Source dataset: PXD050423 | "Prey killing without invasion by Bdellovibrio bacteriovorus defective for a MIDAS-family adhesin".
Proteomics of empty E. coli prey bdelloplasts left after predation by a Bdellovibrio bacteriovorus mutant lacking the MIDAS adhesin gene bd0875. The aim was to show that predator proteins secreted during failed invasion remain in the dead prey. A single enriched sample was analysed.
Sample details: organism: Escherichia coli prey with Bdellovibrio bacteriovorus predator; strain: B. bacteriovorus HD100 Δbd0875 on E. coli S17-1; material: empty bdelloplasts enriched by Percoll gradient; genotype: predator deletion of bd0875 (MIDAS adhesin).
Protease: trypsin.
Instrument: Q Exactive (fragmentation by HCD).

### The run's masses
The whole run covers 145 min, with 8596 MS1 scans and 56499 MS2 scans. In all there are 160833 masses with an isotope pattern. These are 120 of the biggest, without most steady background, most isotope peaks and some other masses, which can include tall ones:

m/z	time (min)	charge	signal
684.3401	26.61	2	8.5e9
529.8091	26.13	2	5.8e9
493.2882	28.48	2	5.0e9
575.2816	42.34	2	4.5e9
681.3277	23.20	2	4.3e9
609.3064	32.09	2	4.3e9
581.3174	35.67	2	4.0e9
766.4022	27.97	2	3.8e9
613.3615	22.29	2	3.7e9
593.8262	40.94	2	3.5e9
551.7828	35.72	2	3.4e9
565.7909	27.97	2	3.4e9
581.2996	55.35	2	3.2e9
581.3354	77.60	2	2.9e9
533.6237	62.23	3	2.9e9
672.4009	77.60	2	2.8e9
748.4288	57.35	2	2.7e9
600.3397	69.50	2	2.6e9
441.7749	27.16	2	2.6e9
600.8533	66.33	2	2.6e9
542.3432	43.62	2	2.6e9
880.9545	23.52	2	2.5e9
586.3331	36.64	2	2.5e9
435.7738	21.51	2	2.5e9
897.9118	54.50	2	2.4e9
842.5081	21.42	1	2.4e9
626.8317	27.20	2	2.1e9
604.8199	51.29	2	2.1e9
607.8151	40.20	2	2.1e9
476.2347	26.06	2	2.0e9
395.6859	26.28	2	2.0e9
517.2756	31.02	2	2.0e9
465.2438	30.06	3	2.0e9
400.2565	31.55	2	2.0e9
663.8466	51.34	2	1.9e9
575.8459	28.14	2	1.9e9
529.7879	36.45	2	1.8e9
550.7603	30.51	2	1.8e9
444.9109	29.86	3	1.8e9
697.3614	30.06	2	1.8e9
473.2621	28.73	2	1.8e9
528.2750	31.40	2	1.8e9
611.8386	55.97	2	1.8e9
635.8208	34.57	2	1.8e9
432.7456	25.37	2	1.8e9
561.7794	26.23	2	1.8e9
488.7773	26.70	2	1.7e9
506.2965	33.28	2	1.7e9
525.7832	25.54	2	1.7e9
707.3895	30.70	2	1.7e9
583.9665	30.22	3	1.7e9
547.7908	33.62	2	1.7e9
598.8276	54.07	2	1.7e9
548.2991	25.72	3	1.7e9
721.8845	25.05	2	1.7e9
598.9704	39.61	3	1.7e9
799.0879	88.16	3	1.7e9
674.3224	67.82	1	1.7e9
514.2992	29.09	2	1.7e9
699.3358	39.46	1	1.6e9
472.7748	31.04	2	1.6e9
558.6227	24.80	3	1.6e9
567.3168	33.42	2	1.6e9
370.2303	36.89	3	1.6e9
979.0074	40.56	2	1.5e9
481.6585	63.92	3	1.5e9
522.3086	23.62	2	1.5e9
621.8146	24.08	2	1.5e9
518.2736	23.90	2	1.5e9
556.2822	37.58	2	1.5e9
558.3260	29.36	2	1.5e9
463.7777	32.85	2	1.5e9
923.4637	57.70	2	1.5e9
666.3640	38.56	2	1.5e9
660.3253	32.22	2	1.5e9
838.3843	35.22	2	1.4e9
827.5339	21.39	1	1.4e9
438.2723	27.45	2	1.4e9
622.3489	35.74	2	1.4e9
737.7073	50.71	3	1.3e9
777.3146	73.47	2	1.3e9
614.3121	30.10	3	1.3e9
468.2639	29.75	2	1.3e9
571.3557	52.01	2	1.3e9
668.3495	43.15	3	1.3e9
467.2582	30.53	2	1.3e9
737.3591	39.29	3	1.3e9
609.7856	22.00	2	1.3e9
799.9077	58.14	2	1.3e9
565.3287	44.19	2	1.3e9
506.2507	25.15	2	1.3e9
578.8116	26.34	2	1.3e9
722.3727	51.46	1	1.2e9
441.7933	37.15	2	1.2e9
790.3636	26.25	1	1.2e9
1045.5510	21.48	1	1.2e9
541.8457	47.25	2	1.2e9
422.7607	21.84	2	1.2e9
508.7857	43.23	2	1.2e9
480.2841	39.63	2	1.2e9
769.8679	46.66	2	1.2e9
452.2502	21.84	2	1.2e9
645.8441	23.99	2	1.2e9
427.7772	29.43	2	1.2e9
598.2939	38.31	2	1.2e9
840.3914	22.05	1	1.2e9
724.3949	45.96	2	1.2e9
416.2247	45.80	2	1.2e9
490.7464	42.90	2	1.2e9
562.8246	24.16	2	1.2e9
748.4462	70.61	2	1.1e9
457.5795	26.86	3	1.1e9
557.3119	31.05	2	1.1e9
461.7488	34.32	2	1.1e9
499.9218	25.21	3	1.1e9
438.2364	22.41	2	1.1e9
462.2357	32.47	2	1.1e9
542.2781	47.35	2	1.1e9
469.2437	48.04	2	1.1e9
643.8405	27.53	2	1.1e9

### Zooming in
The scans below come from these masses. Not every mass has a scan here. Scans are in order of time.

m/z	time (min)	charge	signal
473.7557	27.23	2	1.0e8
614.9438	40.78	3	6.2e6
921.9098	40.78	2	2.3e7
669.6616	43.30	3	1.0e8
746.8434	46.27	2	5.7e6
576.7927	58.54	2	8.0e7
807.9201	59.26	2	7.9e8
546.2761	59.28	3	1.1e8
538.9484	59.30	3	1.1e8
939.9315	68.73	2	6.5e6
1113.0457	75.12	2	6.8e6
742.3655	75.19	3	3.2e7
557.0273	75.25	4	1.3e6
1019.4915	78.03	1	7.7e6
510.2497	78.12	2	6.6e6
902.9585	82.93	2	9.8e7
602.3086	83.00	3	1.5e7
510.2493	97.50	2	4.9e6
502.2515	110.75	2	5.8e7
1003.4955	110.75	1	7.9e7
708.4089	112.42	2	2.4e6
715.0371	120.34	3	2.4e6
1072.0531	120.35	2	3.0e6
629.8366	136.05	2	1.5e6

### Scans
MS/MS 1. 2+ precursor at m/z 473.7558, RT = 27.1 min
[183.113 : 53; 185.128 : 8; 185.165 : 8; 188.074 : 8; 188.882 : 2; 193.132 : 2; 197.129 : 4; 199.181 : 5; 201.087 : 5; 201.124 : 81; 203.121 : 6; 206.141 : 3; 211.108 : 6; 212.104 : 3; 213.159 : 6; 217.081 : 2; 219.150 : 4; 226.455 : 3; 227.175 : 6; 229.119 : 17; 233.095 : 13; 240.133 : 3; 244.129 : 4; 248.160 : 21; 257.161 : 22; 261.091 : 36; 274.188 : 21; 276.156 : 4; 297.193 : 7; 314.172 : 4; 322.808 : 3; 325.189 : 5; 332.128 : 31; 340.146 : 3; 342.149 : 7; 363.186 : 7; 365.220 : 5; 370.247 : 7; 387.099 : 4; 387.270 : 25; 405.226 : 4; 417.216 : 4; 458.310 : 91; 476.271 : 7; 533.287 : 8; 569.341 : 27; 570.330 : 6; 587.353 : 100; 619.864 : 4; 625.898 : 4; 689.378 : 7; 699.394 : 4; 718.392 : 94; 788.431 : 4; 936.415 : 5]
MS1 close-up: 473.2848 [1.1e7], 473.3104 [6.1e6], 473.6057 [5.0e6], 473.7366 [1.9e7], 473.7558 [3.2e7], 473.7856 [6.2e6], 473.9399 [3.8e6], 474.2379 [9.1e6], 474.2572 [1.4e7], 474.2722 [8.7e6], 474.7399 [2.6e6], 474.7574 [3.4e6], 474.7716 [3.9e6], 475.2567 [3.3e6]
Fragment assignments: y2 = 274.188; y3 = 387.270; y4 = 458.310; y5 = 587.353; y6 = 718.392; b2 = 229.119; y2-NH3 = 257.161; y3-NH3 = 370.247; y5-H2O = 569.341; y5-NH3 = 570.330; b2-H2O = 211.108; b3-H2O = 342.149; a2 = 201.124; internal-AL = 185.128; internal-LV-CO = 185.165; internal-EA = 201.087; internal-LV = 213.159; internal-ME-CO = 233.095; internal-ME = 261.091; internal-EAL = 314.172; internal-MEA = 332.128
Putative peptide: EVMEALVR
Assignment confidence: secure
Other candidates: none

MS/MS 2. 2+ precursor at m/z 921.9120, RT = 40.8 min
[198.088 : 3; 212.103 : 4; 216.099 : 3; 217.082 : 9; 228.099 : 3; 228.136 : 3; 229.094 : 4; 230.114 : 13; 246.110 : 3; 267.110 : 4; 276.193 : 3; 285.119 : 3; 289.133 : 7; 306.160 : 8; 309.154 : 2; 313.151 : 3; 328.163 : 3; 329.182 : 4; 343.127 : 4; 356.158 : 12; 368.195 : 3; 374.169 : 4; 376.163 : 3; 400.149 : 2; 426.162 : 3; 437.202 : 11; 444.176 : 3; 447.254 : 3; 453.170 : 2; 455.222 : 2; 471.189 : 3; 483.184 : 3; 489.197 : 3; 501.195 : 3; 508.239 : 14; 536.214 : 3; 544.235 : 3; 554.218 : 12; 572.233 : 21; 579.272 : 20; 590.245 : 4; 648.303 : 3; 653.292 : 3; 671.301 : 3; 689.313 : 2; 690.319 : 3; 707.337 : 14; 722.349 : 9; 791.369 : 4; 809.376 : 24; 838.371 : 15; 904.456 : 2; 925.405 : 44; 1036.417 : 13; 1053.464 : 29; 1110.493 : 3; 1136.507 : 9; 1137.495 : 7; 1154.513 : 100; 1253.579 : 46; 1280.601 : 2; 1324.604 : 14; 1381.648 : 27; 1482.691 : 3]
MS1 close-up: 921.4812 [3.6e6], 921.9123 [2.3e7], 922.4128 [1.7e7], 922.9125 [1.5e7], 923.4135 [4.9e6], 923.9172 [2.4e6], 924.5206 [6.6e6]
Fragment assignments: y2 = 306.160; y3 = 437.202; y4 = 508.239; y5 = 579.272; y6 = 707.337; y7 = 838.371; y8 = 925.405; y9 = 1053.464; y10 = 1154.513; y11 = 1253.579; y12 = 1324.604; y13 = 1381.648; y14 = 1482.691; b2 = 217.082; b7 = 590.245; b8 = 689.313; b12 = 1136.507; y2-NH3 = 289.133; y6-NH3 = 690.319; y10-NH3 = 1137.495; b4-H2O = 343.127; b5-H2O = 444.176; b6-H2O = 501.195; b7-H2O = 572.233; b8-H2O = 671.301; internal-QS-H2O = 198.088; internal-TQ-H2O = 212.103; internal-QS = 216.099; internal-SGT-H2O = 228.099; internal-GAV = 228.136; internal-TQ = 230.114; internal-SGT = 246.110; internal-VTQ = 329.182
Putative peptide: TDSGTGAVTQSMQAAMMR
Assignment confidence: secure
Other candidates: none

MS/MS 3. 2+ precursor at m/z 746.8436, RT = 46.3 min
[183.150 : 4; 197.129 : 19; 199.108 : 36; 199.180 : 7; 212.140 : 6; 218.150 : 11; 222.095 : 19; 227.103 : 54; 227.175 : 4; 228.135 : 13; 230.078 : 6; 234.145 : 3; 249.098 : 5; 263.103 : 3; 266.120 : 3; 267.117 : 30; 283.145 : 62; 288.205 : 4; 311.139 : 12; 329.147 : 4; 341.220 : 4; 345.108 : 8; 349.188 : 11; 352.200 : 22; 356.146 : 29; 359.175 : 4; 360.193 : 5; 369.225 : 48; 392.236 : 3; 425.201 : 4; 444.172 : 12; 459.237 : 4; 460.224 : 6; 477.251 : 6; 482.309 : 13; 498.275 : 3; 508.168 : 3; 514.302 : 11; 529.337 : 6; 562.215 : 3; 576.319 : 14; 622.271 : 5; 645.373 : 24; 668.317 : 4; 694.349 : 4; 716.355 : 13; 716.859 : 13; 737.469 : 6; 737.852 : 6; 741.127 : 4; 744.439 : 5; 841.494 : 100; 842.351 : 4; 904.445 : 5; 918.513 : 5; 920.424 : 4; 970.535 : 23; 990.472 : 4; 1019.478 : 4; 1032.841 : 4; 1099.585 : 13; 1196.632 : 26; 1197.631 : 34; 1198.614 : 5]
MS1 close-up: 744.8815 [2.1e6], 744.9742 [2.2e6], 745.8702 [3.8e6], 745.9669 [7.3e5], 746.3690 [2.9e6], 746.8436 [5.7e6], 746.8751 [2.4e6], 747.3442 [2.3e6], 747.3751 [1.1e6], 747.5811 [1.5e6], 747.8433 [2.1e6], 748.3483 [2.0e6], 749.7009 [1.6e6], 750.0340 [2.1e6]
Fragment assignments: y2 = 218.150; y3 = 349.188; y4 = 477.251; y5 = 576.319; y8 = 904.445; y9 = 1019.478; b2 = 311.139; y4-H2O = 459.237; y4-NH3 = 460.224; a2 = 283.145; precursor-H2O++ = 737.852
Putative peptide: YFYDNDVVQMAK
Assignment confidence: probable
Other candidates: none

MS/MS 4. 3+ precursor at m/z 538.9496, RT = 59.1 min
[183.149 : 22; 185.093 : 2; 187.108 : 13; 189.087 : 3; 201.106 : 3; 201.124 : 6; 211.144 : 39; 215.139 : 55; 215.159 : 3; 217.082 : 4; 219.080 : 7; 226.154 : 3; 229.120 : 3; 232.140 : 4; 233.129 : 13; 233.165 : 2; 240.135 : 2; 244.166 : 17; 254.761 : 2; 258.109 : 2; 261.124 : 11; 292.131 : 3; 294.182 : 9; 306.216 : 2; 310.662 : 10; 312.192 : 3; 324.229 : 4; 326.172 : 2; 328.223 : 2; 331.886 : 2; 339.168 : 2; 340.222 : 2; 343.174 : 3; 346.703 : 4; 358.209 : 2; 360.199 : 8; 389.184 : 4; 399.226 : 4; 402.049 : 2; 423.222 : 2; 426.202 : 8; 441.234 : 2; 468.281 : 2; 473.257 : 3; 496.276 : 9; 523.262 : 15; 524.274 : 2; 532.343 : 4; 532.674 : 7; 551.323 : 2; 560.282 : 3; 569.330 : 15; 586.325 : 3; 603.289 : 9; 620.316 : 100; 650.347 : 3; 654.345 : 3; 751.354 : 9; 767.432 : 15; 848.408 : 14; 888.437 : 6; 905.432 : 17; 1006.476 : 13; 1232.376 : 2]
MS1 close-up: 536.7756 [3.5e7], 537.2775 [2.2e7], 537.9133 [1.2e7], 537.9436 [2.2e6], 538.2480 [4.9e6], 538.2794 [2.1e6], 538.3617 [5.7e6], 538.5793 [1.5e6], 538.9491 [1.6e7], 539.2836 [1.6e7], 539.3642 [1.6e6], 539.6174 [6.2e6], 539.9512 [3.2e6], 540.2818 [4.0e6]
Fragment assignments: y2 = 232.140; y3 = 360.199; y4 = 523.262; y5 = 620.316; y5++ = 310.662; y6 = 751.354; y7 = 848.408; y8 = 905.432; y9 = 1006.476; y10++ = 560.282; b4 = 399.226; b5 = 496.276; b8 = 767.432; y3-NH3 = 343.174; y5-NH3 = 603.289; a5 = 468.281; internal-PL-CO = 183.149; internal-LD-CO = 201.124; internal-PL = 211.144; internal-LT = 215.139; internal-LD = 229.120; internal-PY-CO = 233.129; internal-PY = 261.124; internal-YQ = 292.131; internal-PLT-H2O = 294.182; internal-PLT = 312.192; internal-LDP = 326.172; internal-PYQ = 389.184
Putative peptide: VALDPLTGPMPYQGR
Assignment confidence: secure
Other candidates: none

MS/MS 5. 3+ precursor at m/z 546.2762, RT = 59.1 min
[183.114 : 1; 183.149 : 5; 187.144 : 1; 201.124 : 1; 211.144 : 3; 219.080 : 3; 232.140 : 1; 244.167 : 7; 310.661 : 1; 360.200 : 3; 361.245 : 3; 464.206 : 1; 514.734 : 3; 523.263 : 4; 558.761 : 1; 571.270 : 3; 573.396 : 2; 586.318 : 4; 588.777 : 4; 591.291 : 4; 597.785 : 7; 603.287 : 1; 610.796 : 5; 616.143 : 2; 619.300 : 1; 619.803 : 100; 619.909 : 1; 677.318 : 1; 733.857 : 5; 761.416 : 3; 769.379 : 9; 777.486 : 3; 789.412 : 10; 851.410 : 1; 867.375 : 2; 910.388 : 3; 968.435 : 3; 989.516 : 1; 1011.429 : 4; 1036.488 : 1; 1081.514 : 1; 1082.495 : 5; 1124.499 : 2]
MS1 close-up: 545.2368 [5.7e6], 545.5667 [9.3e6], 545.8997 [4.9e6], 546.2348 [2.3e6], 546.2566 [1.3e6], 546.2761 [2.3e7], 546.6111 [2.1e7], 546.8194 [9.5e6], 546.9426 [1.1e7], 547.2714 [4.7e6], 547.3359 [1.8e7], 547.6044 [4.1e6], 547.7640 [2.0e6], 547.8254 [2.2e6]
Fragment assignments: -
Putative peptide: unknown

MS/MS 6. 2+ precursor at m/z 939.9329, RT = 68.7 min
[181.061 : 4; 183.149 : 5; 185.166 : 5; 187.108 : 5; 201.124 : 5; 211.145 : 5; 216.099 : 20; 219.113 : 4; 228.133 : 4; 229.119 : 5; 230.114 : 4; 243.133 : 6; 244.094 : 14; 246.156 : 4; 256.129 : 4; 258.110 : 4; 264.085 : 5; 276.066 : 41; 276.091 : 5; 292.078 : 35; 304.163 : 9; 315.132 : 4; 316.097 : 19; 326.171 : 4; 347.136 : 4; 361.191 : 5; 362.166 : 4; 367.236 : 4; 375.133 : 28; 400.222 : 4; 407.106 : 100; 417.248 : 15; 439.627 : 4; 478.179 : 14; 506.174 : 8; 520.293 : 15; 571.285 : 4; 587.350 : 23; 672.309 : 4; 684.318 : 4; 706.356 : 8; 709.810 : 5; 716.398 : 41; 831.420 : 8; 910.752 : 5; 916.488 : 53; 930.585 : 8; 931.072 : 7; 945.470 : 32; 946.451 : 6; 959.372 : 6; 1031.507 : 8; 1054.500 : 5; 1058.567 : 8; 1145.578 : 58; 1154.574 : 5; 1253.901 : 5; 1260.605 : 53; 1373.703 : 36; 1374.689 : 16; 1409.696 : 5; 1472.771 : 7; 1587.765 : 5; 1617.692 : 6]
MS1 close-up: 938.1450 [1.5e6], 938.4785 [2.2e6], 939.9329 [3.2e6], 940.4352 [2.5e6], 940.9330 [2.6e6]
Fragment assignments: y2 = 304.163; y3 = 417.248; y5 = 587.350; y6 = 716.398; y7 = 831.420; y8 = 945.470; y9 = 1058.567; y10 = 1145.578; y11 = 1260.605; y12 = 1373.703; y13 = 1472.771; y14 = 1587.765; b2 = 292.078; b3 = 407.106; b4 = 506.174; y3-NH3 = 400.222; a2 = 264.085; a4 = 478.179; internal-SI = 201.124; internal-IN = 228.133; internal-LD = 229.119; internal-IE = 243.133; internal-C[+57.0215]D = 276.066; internal-C[+57.0215]DV = 375.133
Putative peptide: MC[+57.0215]DVLDSINDEAVIER
Assignment confidence: secure
Other candidates: none

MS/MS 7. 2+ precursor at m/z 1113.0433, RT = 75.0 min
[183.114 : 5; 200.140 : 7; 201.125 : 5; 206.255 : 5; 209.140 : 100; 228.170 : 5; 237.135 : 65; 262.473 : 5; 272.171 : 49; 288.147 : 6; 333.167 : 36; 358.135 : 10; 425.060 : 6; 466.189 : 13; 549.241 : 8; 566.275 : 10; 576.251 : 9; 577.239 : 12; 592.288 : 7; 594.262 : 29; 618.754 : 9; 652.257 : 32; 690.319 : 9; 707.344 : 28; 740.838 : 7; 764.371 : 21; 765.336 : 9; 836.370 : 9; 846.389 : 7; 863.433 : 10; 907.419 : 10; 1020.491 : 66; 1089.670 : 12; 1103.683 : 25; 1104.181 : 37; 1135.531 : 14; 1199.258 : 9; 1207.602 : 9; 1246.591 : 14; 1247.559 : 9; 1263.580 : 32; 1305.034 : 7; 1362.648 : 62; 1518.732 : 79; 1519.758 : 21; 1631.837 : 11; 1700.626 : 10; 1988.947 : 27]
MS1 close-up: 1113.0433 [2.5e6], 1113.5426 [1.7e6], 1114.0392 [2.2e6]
Fragment assignments: y3 = 466.189; y5 = 652.257; y6 = 765.336; y7 = 836.370; y8 = 907.419; y9 = 1020.491; y10 = 1135.531; y11 = 1263.580; y12 = 1362.648; y14 = 1518.732; y15 = 1631.837; y18 = 1988.947; b2 = 237.135; b5 = 594.262; b6 = 707.344; b7 = 764.371; b8 = 863.433; b3-H2O = 333.167; b5-H2O = 576.251; b5-NH3 = 577.239; b6-NH3 = 690.319; a2 = 209.140; internal-NNE = 358.135
Putative peptide: HVNNEIGVVQDIAAIGEMC[+57.0215]R
Assignment confidence: secure
Other candidates: none

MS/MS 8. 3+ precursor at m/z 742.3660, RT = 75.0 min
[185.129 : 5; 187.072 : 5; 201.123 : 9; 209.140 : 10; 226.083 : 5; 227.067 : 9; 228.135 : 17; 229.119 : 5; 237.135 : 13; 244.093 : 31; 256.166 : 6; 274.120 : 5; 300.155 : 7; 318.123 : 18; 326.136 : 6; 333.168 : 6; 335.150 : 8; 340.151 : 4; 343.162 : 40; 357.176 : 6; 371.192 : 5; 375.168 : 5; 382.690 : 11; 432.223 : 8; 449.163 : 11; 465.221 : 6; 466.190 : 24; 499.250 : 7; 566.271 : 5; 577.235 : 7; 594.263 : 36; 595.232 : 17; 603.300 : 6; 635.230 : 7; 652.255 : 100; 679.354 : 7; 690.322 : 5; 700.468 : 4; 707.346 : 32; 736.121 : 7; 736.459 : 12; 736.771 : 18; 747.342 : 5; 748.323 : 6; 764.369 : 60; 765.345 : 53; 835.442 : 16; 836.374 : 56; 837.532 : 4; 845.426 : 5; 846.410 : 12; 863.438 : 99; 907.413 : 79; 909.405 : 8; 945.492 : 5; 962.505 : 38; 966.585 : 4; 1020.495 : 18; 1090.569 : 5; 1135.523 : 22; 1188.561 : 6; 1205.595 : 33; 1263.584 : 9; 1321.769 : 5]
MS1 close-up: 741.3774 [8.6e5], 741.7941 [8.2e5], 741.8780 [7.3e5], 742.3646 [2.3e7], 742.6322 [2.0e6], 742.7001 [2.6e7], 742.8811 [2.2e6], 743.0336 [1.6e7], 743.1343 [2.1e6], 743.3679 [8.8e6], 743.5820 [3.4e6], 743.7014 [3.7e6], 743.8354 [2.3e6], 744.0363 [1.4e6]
Same neutral mass as scan 7, in a different charge state and at about the same time. The peaks in common include that scan's y3, y5, y6, y7, y8, y9, y10 and y11.
Fragment assignments: y2 = 335.150; y3 = 466.190; y4 = 595.232; y5 = 652.255; y6 = 765.345; y7 = 836.374; y8 = 907.413; y9 = 1020.495; y10 = 1135.523; y11 = 1263.584; b2 = 237.135; b4 = 465.221; b5 = 594.263; b6 = 707.346; b7 = 764.369; b7++ = 382.690; b8 = 863.438; b8++ = 432.223; b9 = 962.505; b10 = 1090.569; b11 = 1205.595; b11++ = 603.300; y2-NH3 = 318.123; y3-NH3 = 449.163; y5-NH3 = 635.230; b3-H2O = 333.168; b5-NH3 = 577.235; b6-NH3 = 690.322; b7-NH3 = 747.342; b8-H2O = 845.426; b8-NH3 = 846.410; b11-NH3 = 1188.561; a2 = 209.140; a5 = 566.271; a6 = 679.354; a8 = 835.442; internal-IA = 185.129; internal-GE = 187.072; internal-DI-CO = 201.123; internal-NE-H2O = 226.083; internal-VQ = 228.135; internal-DI = 229.119; internal-NE = 244.093; internal-GVV = 256.166; internal-EIG = 300.155; internal-VQD = 343.162; internal-NEI = 357.176; internal-DIAA = 371.192
Putative peptide: HVNNEIGVVQDIAAIGEMC[+57.0215]R
Assignment confidence: secure
Other candidates: none

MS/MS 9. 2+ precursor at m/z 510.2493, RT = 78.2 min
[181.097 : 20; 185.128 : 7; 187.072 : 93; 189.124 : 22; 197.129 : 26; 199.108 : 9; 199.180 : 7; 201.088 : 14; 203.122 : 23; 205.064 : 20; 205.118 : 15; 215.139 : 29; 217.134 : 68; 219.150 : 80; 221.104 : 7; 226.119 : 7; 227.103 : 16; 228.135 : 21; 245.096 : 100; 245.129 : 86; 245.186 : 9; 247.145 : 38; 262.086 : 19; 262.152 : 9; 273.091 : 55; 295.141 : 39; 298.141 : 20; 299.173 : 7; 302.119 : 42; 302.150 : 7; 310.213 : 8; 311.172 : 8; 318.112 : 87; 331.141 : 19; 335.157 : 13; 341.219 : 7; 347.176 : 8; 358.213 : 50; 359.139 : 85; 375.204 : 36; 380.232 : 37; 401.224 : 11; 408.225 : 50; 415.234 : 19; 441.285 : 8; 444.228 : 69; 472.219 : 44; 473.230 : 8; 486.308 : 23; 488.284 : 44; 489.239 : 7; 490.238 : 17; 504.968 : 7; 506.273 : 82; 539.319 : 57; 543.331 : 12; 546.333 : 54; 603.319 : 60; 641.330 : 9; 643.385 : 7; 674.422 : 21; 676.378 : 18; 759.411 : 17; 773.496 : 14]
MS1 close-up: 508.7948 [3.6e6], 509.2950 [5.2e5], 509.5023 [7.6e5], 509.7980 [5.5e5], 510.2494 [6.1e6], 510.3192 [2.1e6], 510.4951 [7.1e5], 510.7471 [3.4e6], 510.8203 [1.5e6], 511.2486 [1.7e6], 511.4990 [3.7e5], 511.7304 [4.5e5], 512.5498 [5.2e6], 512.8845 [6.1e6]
Fragment assignments: y2 = 245.186; y6 = 603.319; b2 = 187.072; b3 = 318.112; y4-H2O = 341.219; y6-CH4SO = 539.319
Putative peptide: DAMVPM[+15.9949]GGLL
Assignment confidence: secure
Other candidates: none

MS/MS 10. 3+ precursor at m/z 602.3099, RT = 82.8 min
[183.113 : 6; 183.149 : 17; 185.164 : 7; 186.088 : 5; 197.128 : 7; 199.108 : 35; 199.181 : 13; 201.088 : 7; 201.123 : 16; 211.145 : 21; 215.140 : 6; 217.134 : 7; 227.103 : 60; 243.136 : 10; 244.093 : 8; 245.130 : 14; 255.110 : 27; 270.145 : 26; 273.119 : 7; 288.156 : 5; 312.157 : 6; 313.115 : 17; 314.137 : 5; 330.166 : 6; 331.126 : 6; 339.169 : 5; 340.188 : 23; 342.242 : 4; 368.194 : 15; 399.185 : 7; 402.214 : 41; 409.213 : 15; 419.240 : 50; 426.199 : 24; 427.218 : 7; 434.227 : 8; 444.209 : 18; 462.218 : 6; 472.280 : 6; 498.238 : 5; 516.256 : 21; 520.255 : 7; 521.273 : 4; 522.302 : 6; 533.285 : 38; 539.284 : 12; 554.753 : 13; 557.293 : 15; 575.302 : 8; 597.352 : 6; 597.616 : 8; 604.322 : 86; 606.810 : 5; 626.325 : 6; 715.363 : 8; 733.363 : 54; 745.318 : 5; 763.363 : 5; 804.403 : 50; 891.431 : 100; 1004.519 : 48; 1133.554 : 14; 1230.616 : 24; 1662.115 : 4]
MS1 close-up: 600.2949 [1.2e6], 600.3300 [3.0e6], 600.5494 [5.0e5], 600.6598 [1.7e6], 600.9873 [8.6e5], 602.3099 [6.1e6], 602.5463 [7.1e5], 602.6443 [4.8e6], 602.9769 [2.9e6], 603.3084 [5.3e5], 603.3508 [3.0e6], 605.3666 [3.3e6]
Fragment assignments: y3 = 419.240; y4 = 533.285; y5 = 604.322; y6 = 733.363; y7 = 804.403; y8 = 891.431; y9 = 1004.519; y10 = 1133.554; y11 = 1230.616; b5 = 462.218; b6 = 575.302; y3-NH3 = 402.214; y4-NH3 = 516.256; y6-H2O = 715.363; y11-H2O++ = 606.810; b3-H2O = 244.093; b4-H2O = 331.126; b5-H2O = 444.209; b6-H2O = 557.293; a5 = 434.227; internal-SL-H2O = 183.113; internal-LP-CO = 183.149; internal-AN = 186.088; internal-PE-CO = 199.108; internal-AE = 201.088; internal-SL = 201.123; internal-LP = 211.145; internal-EL-CO = 215.140; internal-PF-CO = 217.134; internal-PE = 227.103; internal-EL = 243.136; internal-PF = 245.130; internal-SSL-H2O = 270.145; internal-SSL = 288.156; internal-ELS-H2O = 312.157; internal-ELS = 330.166; internal-LPE = 340.188; internal-PELS = 427.218
Putative peptide: SSSSLLPELSAEANPFR
Assignment confidence: secure
Other candidates: none

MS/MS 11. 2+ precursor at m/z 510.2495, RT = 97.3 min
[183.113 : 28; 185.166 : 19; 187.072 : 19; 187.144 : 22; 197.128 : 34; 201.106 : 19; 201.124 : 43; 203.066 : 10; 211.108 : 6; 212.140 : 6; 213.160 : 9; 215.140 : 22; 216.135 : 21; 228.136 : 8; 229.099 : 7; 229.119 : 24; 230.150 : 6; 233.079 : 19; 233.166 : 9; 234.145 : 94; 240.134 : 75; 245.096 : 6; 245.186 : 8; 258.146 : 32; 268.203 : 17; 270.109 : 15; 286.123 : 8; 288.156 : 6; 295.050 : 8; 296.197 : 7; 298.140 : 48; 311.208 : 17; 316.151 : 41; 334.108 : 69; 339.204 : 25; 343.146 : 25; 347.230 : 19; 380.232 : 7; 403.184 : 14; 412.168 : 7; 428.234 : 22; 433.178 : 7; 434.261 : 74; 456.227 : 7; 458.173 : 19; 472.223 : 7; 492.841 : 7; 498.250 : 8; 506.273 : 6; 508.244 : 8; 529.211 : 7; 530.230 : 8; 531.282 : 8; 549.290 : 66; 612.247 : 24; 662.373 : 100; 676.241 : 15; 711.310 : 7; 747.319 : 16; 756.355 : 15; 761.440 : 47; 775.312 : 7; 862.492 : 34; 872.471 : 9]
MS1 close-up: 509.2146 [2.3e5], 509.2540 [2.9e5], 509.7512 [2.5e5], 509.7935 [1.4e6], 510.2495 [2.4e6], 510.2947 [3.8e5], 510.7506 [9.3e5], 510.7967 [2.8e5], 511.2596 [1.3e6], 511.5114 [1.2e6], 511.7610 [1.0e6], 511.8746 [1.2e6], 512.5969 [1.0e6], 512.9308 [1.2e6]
Fragment assignments: y2 = 245.186; b2 = 187.072; b3 = 334.108; b4 = 433.178; b5 = 530.230; b8 = 775.312; b3-CH4SO = 270.109; a8 = 747.319
Putative peptide: DAM[+15.9949]VPMGGLL
Assignment confidence: favoured
Other candidates: none

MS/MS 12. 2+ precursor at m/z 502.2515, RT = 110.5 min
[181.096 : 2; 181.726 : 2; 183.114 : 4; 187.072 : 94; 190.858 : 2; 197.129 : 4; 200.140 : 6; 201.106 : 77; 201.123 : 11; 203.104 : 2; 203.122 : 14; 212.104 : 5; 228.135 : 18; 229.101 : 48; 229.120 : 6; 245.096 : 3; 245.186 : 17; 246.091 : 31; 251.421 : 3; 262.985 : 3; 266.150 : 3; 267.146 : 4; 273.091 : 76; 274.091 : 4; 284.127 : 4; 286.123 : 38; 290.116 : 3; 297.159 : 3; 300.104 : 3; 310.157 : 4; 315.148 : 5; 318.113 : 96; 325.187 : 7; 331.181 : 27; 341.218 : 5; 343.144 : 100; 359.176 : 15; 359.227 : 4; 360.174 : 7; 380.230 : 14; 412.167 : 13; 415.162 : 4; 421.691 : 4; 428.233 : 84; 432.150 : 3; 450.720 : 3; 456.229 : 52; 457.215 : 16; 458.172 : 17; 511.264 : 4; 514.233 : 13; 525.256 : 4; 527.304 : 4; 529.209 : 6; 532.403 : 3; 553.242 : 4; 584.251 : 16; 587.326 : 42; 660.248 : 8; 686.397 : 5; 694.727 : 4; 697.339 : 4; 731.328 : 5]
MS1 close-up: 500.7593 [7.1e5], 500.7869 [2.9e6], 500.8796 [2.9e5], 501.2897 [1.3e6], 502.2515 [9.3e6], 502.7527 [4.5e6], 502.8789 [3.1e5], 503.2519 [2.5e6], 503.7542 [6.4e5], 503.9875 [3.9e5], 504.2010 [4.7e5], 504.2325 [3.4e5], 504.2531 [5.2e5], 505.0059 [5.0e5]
Relative to scan 9, this peptide measures about 16.00 Da lighter. Recurring here: that scan's b2, b3 and y2. Moved by the same mass: scan 9's y6 to 587.326.
Fragment assignments: y2 = 245.186; y4 = 359.227; y6 = 587.326; y7 = 686.397; b2 = 187.072; b3 = 318.113; b5 = 514.233; y4-H2O = 341.218; b3-H2O = 300.104; a3 = 290.116; internal-GGL = 228.135; internal-MGG = 246.091; internal-PMG = 286.123; internal-PMGG = 343.144; internal-MGGL = 359.176; internal-PMGGL = 456.229
Putative peptide: DAMVPMGGLL
Assignment confidence: secure
Other candidates: none

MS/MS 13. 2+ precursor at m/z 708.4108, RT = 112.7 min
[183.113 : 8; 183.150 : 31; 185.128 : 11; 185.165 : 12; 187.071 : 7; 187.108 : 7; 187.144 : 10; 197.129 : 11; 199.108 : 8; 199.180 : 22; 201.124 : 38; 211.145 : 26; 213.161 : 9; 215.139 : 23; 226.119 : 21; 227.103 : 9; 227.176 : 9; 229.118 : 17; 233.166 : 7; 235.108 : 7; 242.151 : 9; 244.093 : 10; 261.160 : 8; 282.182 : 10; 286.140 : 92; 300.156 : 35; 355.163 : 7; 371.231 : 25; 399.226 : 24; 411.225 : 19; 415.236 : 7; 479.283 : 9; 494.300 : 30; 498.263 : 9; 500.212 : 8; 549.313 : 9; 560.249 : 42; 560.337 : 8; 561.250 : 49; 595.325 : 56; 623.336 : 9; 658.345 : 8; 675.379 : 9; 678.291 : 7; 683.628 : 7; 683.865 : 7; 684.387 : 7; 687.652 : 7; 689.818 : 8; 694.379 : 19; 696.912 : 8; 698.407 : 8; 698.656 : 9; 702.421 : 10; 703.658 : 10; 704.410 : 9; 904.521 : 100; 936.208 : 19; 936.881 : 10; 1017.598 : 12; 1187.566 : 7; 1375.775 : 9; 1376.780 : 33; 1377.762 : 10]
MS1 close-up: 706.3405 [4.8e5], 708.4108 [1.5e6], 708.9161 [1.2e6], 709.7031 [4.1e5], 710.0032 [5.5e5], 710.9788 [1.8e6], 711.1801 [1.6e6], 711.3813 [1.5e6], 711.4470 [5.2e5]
Fragment assignments: y4 = 494.300; y5 = 623.336; y6 = 694.379; y8 = 904.521; y9 = 1017.598; b3 = 286.140; b4 = 399.226; a4 = 371.231; internal-PLA = 282.182; internal-ADI = 300.156; internal-PLAE = 411.225
Putative peptide: VADILPLAESFLK
Assignment confidence: secure
Other candidates: none

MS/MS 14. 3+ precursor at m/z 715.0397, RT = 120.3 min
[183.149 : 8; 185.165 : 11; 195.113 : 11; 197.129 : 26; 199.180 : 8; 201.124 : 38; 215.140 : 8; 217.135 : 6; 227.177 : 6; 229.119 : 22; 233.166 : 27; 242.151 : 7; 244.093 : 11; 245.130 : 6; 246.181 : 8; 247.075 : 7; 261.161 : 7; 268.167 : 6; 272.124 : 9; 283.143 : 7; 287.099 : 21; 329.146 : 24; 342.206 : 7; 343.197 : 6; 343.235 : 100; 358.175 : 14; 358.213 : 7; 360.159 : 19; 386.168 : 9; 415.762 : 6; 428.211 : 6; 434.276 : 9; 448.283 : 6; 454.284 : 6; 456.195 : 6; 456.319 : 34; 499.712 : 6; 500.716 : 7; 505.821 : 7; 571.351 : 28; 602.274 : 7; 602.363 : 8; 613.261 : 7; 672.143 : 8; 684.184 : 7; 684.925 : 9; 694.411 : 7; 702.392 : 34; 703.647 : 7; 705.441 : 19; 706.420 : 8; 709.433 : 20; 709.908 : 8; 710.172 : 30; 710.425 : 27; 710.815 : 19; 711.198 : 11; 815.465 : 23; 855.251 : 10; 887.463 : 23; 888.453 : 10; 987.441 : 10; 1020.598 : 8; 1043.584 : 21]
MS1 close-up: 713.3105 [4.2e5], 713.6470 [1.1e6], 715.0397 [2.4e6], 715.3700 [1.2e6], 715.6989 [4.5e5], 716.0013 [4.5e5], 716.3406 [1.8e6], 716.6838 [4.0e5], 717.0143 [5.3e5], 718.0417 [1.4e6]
Fragment assignments: y2 = 246.181; y3 = 343.235; y4 = 456.319; y5 = 571.351; y6 = 702.392; y7 = 815.465; y9 = 1043.584; b4 = 287.099; b5 = 386.168; b11 = 987.441; b8-H2O = 613.261; a5 = 358.175; internal-GDV = 272.124; internal-GGDV = 329.146; internal-IDL = 342.206; internal-TLQ = 343.197; internal-IMD = 360.159
Putative peptide: GGGDVSGTLQDIDLIMDIPVK
Assignment confidence: secure
Other candidates: none

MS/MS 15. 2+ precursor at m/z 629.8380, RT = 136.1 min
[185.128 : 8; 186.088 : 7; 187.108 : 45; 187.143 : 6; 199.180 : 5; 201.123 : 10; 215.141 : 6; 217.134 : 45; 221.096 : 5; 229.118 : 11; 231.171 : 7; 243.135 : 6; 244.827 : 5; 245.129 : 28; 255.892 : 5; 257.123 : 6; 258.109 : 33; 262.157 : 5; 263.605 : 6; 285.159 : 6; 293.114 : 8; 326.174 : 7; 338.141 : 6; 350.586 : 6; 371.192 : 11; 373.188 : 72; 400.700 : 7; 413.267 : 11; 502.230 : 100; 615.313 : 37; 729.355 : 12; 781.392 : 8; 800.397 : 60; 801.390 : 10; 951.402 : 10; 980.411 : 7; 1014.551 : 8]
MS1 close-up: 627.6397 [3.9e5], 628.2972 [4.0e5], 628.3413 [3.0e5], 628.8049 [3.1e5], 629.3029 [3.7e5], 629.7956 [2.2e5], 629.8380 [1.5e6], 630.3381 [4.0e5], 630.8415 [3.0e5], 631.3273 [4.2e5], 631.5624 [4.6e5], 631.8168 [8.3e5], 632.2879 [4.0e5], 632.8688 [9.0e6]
Fragment assignments: y2 = 231.171; y9 = 1014.551; b2 = 245.129; b3 = 373.188; b4 = 502.230; b5 = 615.313; b6 = 729.355; b7 = 800.397; a2 = 217.134; internal-AI = 185.128; internal-NA = 186.088; internal-ID-CO = 201.123; internal-EL-CO = 215.141; internal-ID = 229.118; internal-EL = 243.135; internal-QE = 258.109; internal-QEL = 371.192
Putative peptide: [+26.0157]-AFQELNAIDVL
Assignment confidence: probable
Other candidates: none

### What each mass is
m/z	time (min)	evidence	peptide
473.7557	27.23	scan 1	EVMEALVR
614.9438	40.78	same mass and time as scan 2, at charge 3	TDSGTGAVTQSMQAAMMR
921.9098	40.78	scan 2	TDSGTGAVTQSMQAAMMR
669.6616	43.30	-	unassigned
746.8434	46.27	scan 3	YFYDNDVVQMAK
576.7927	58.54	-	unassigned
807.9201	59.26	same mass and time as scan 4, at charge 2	VALDPLTGPMPYQGR
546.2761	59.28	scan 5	unassigned
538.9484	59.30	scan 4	VALDPLTGPMPYQGR
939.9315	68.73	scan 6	MC[+57.0215]DVLDSINDEAVIER
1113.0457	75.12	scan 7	HVNNEIGVVQDIAAIGEMC[+57.0215]R
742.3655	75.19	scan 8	HVNNEIGVVQDIAAIGEMC[+57.0215]R
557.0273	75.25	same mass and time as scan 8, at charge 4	HVNNEIGVVQDIAAIGEMC[+57.0215]R
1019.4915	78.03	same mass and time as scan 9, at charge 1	DAMVPM[+15.9949]GGLL
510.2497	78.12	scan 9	DAMVPM[+15.9949]GGLL
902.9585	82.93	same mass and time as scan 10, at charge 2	SSSSLLPELSAEANPFR
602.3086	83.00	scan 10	SSSSLLPELSAEANPFR
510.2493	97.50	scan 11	DAM[+15.9949]VPMGGLL (uncertain)
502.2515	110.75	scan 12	DAMVPMGGLL
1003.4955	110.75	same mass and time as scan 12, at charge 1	DAMVPMGGLL
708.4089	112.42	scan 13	VADILPLAESFLK
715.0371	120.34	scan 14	GGGDVSGTLQDIDLIMDIPVK
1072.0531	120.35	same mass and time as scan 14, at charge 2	GGGDVSGTLQDIDLIMDIPVK
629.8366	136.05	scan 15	[+26.0157]-AFQELNAIDVL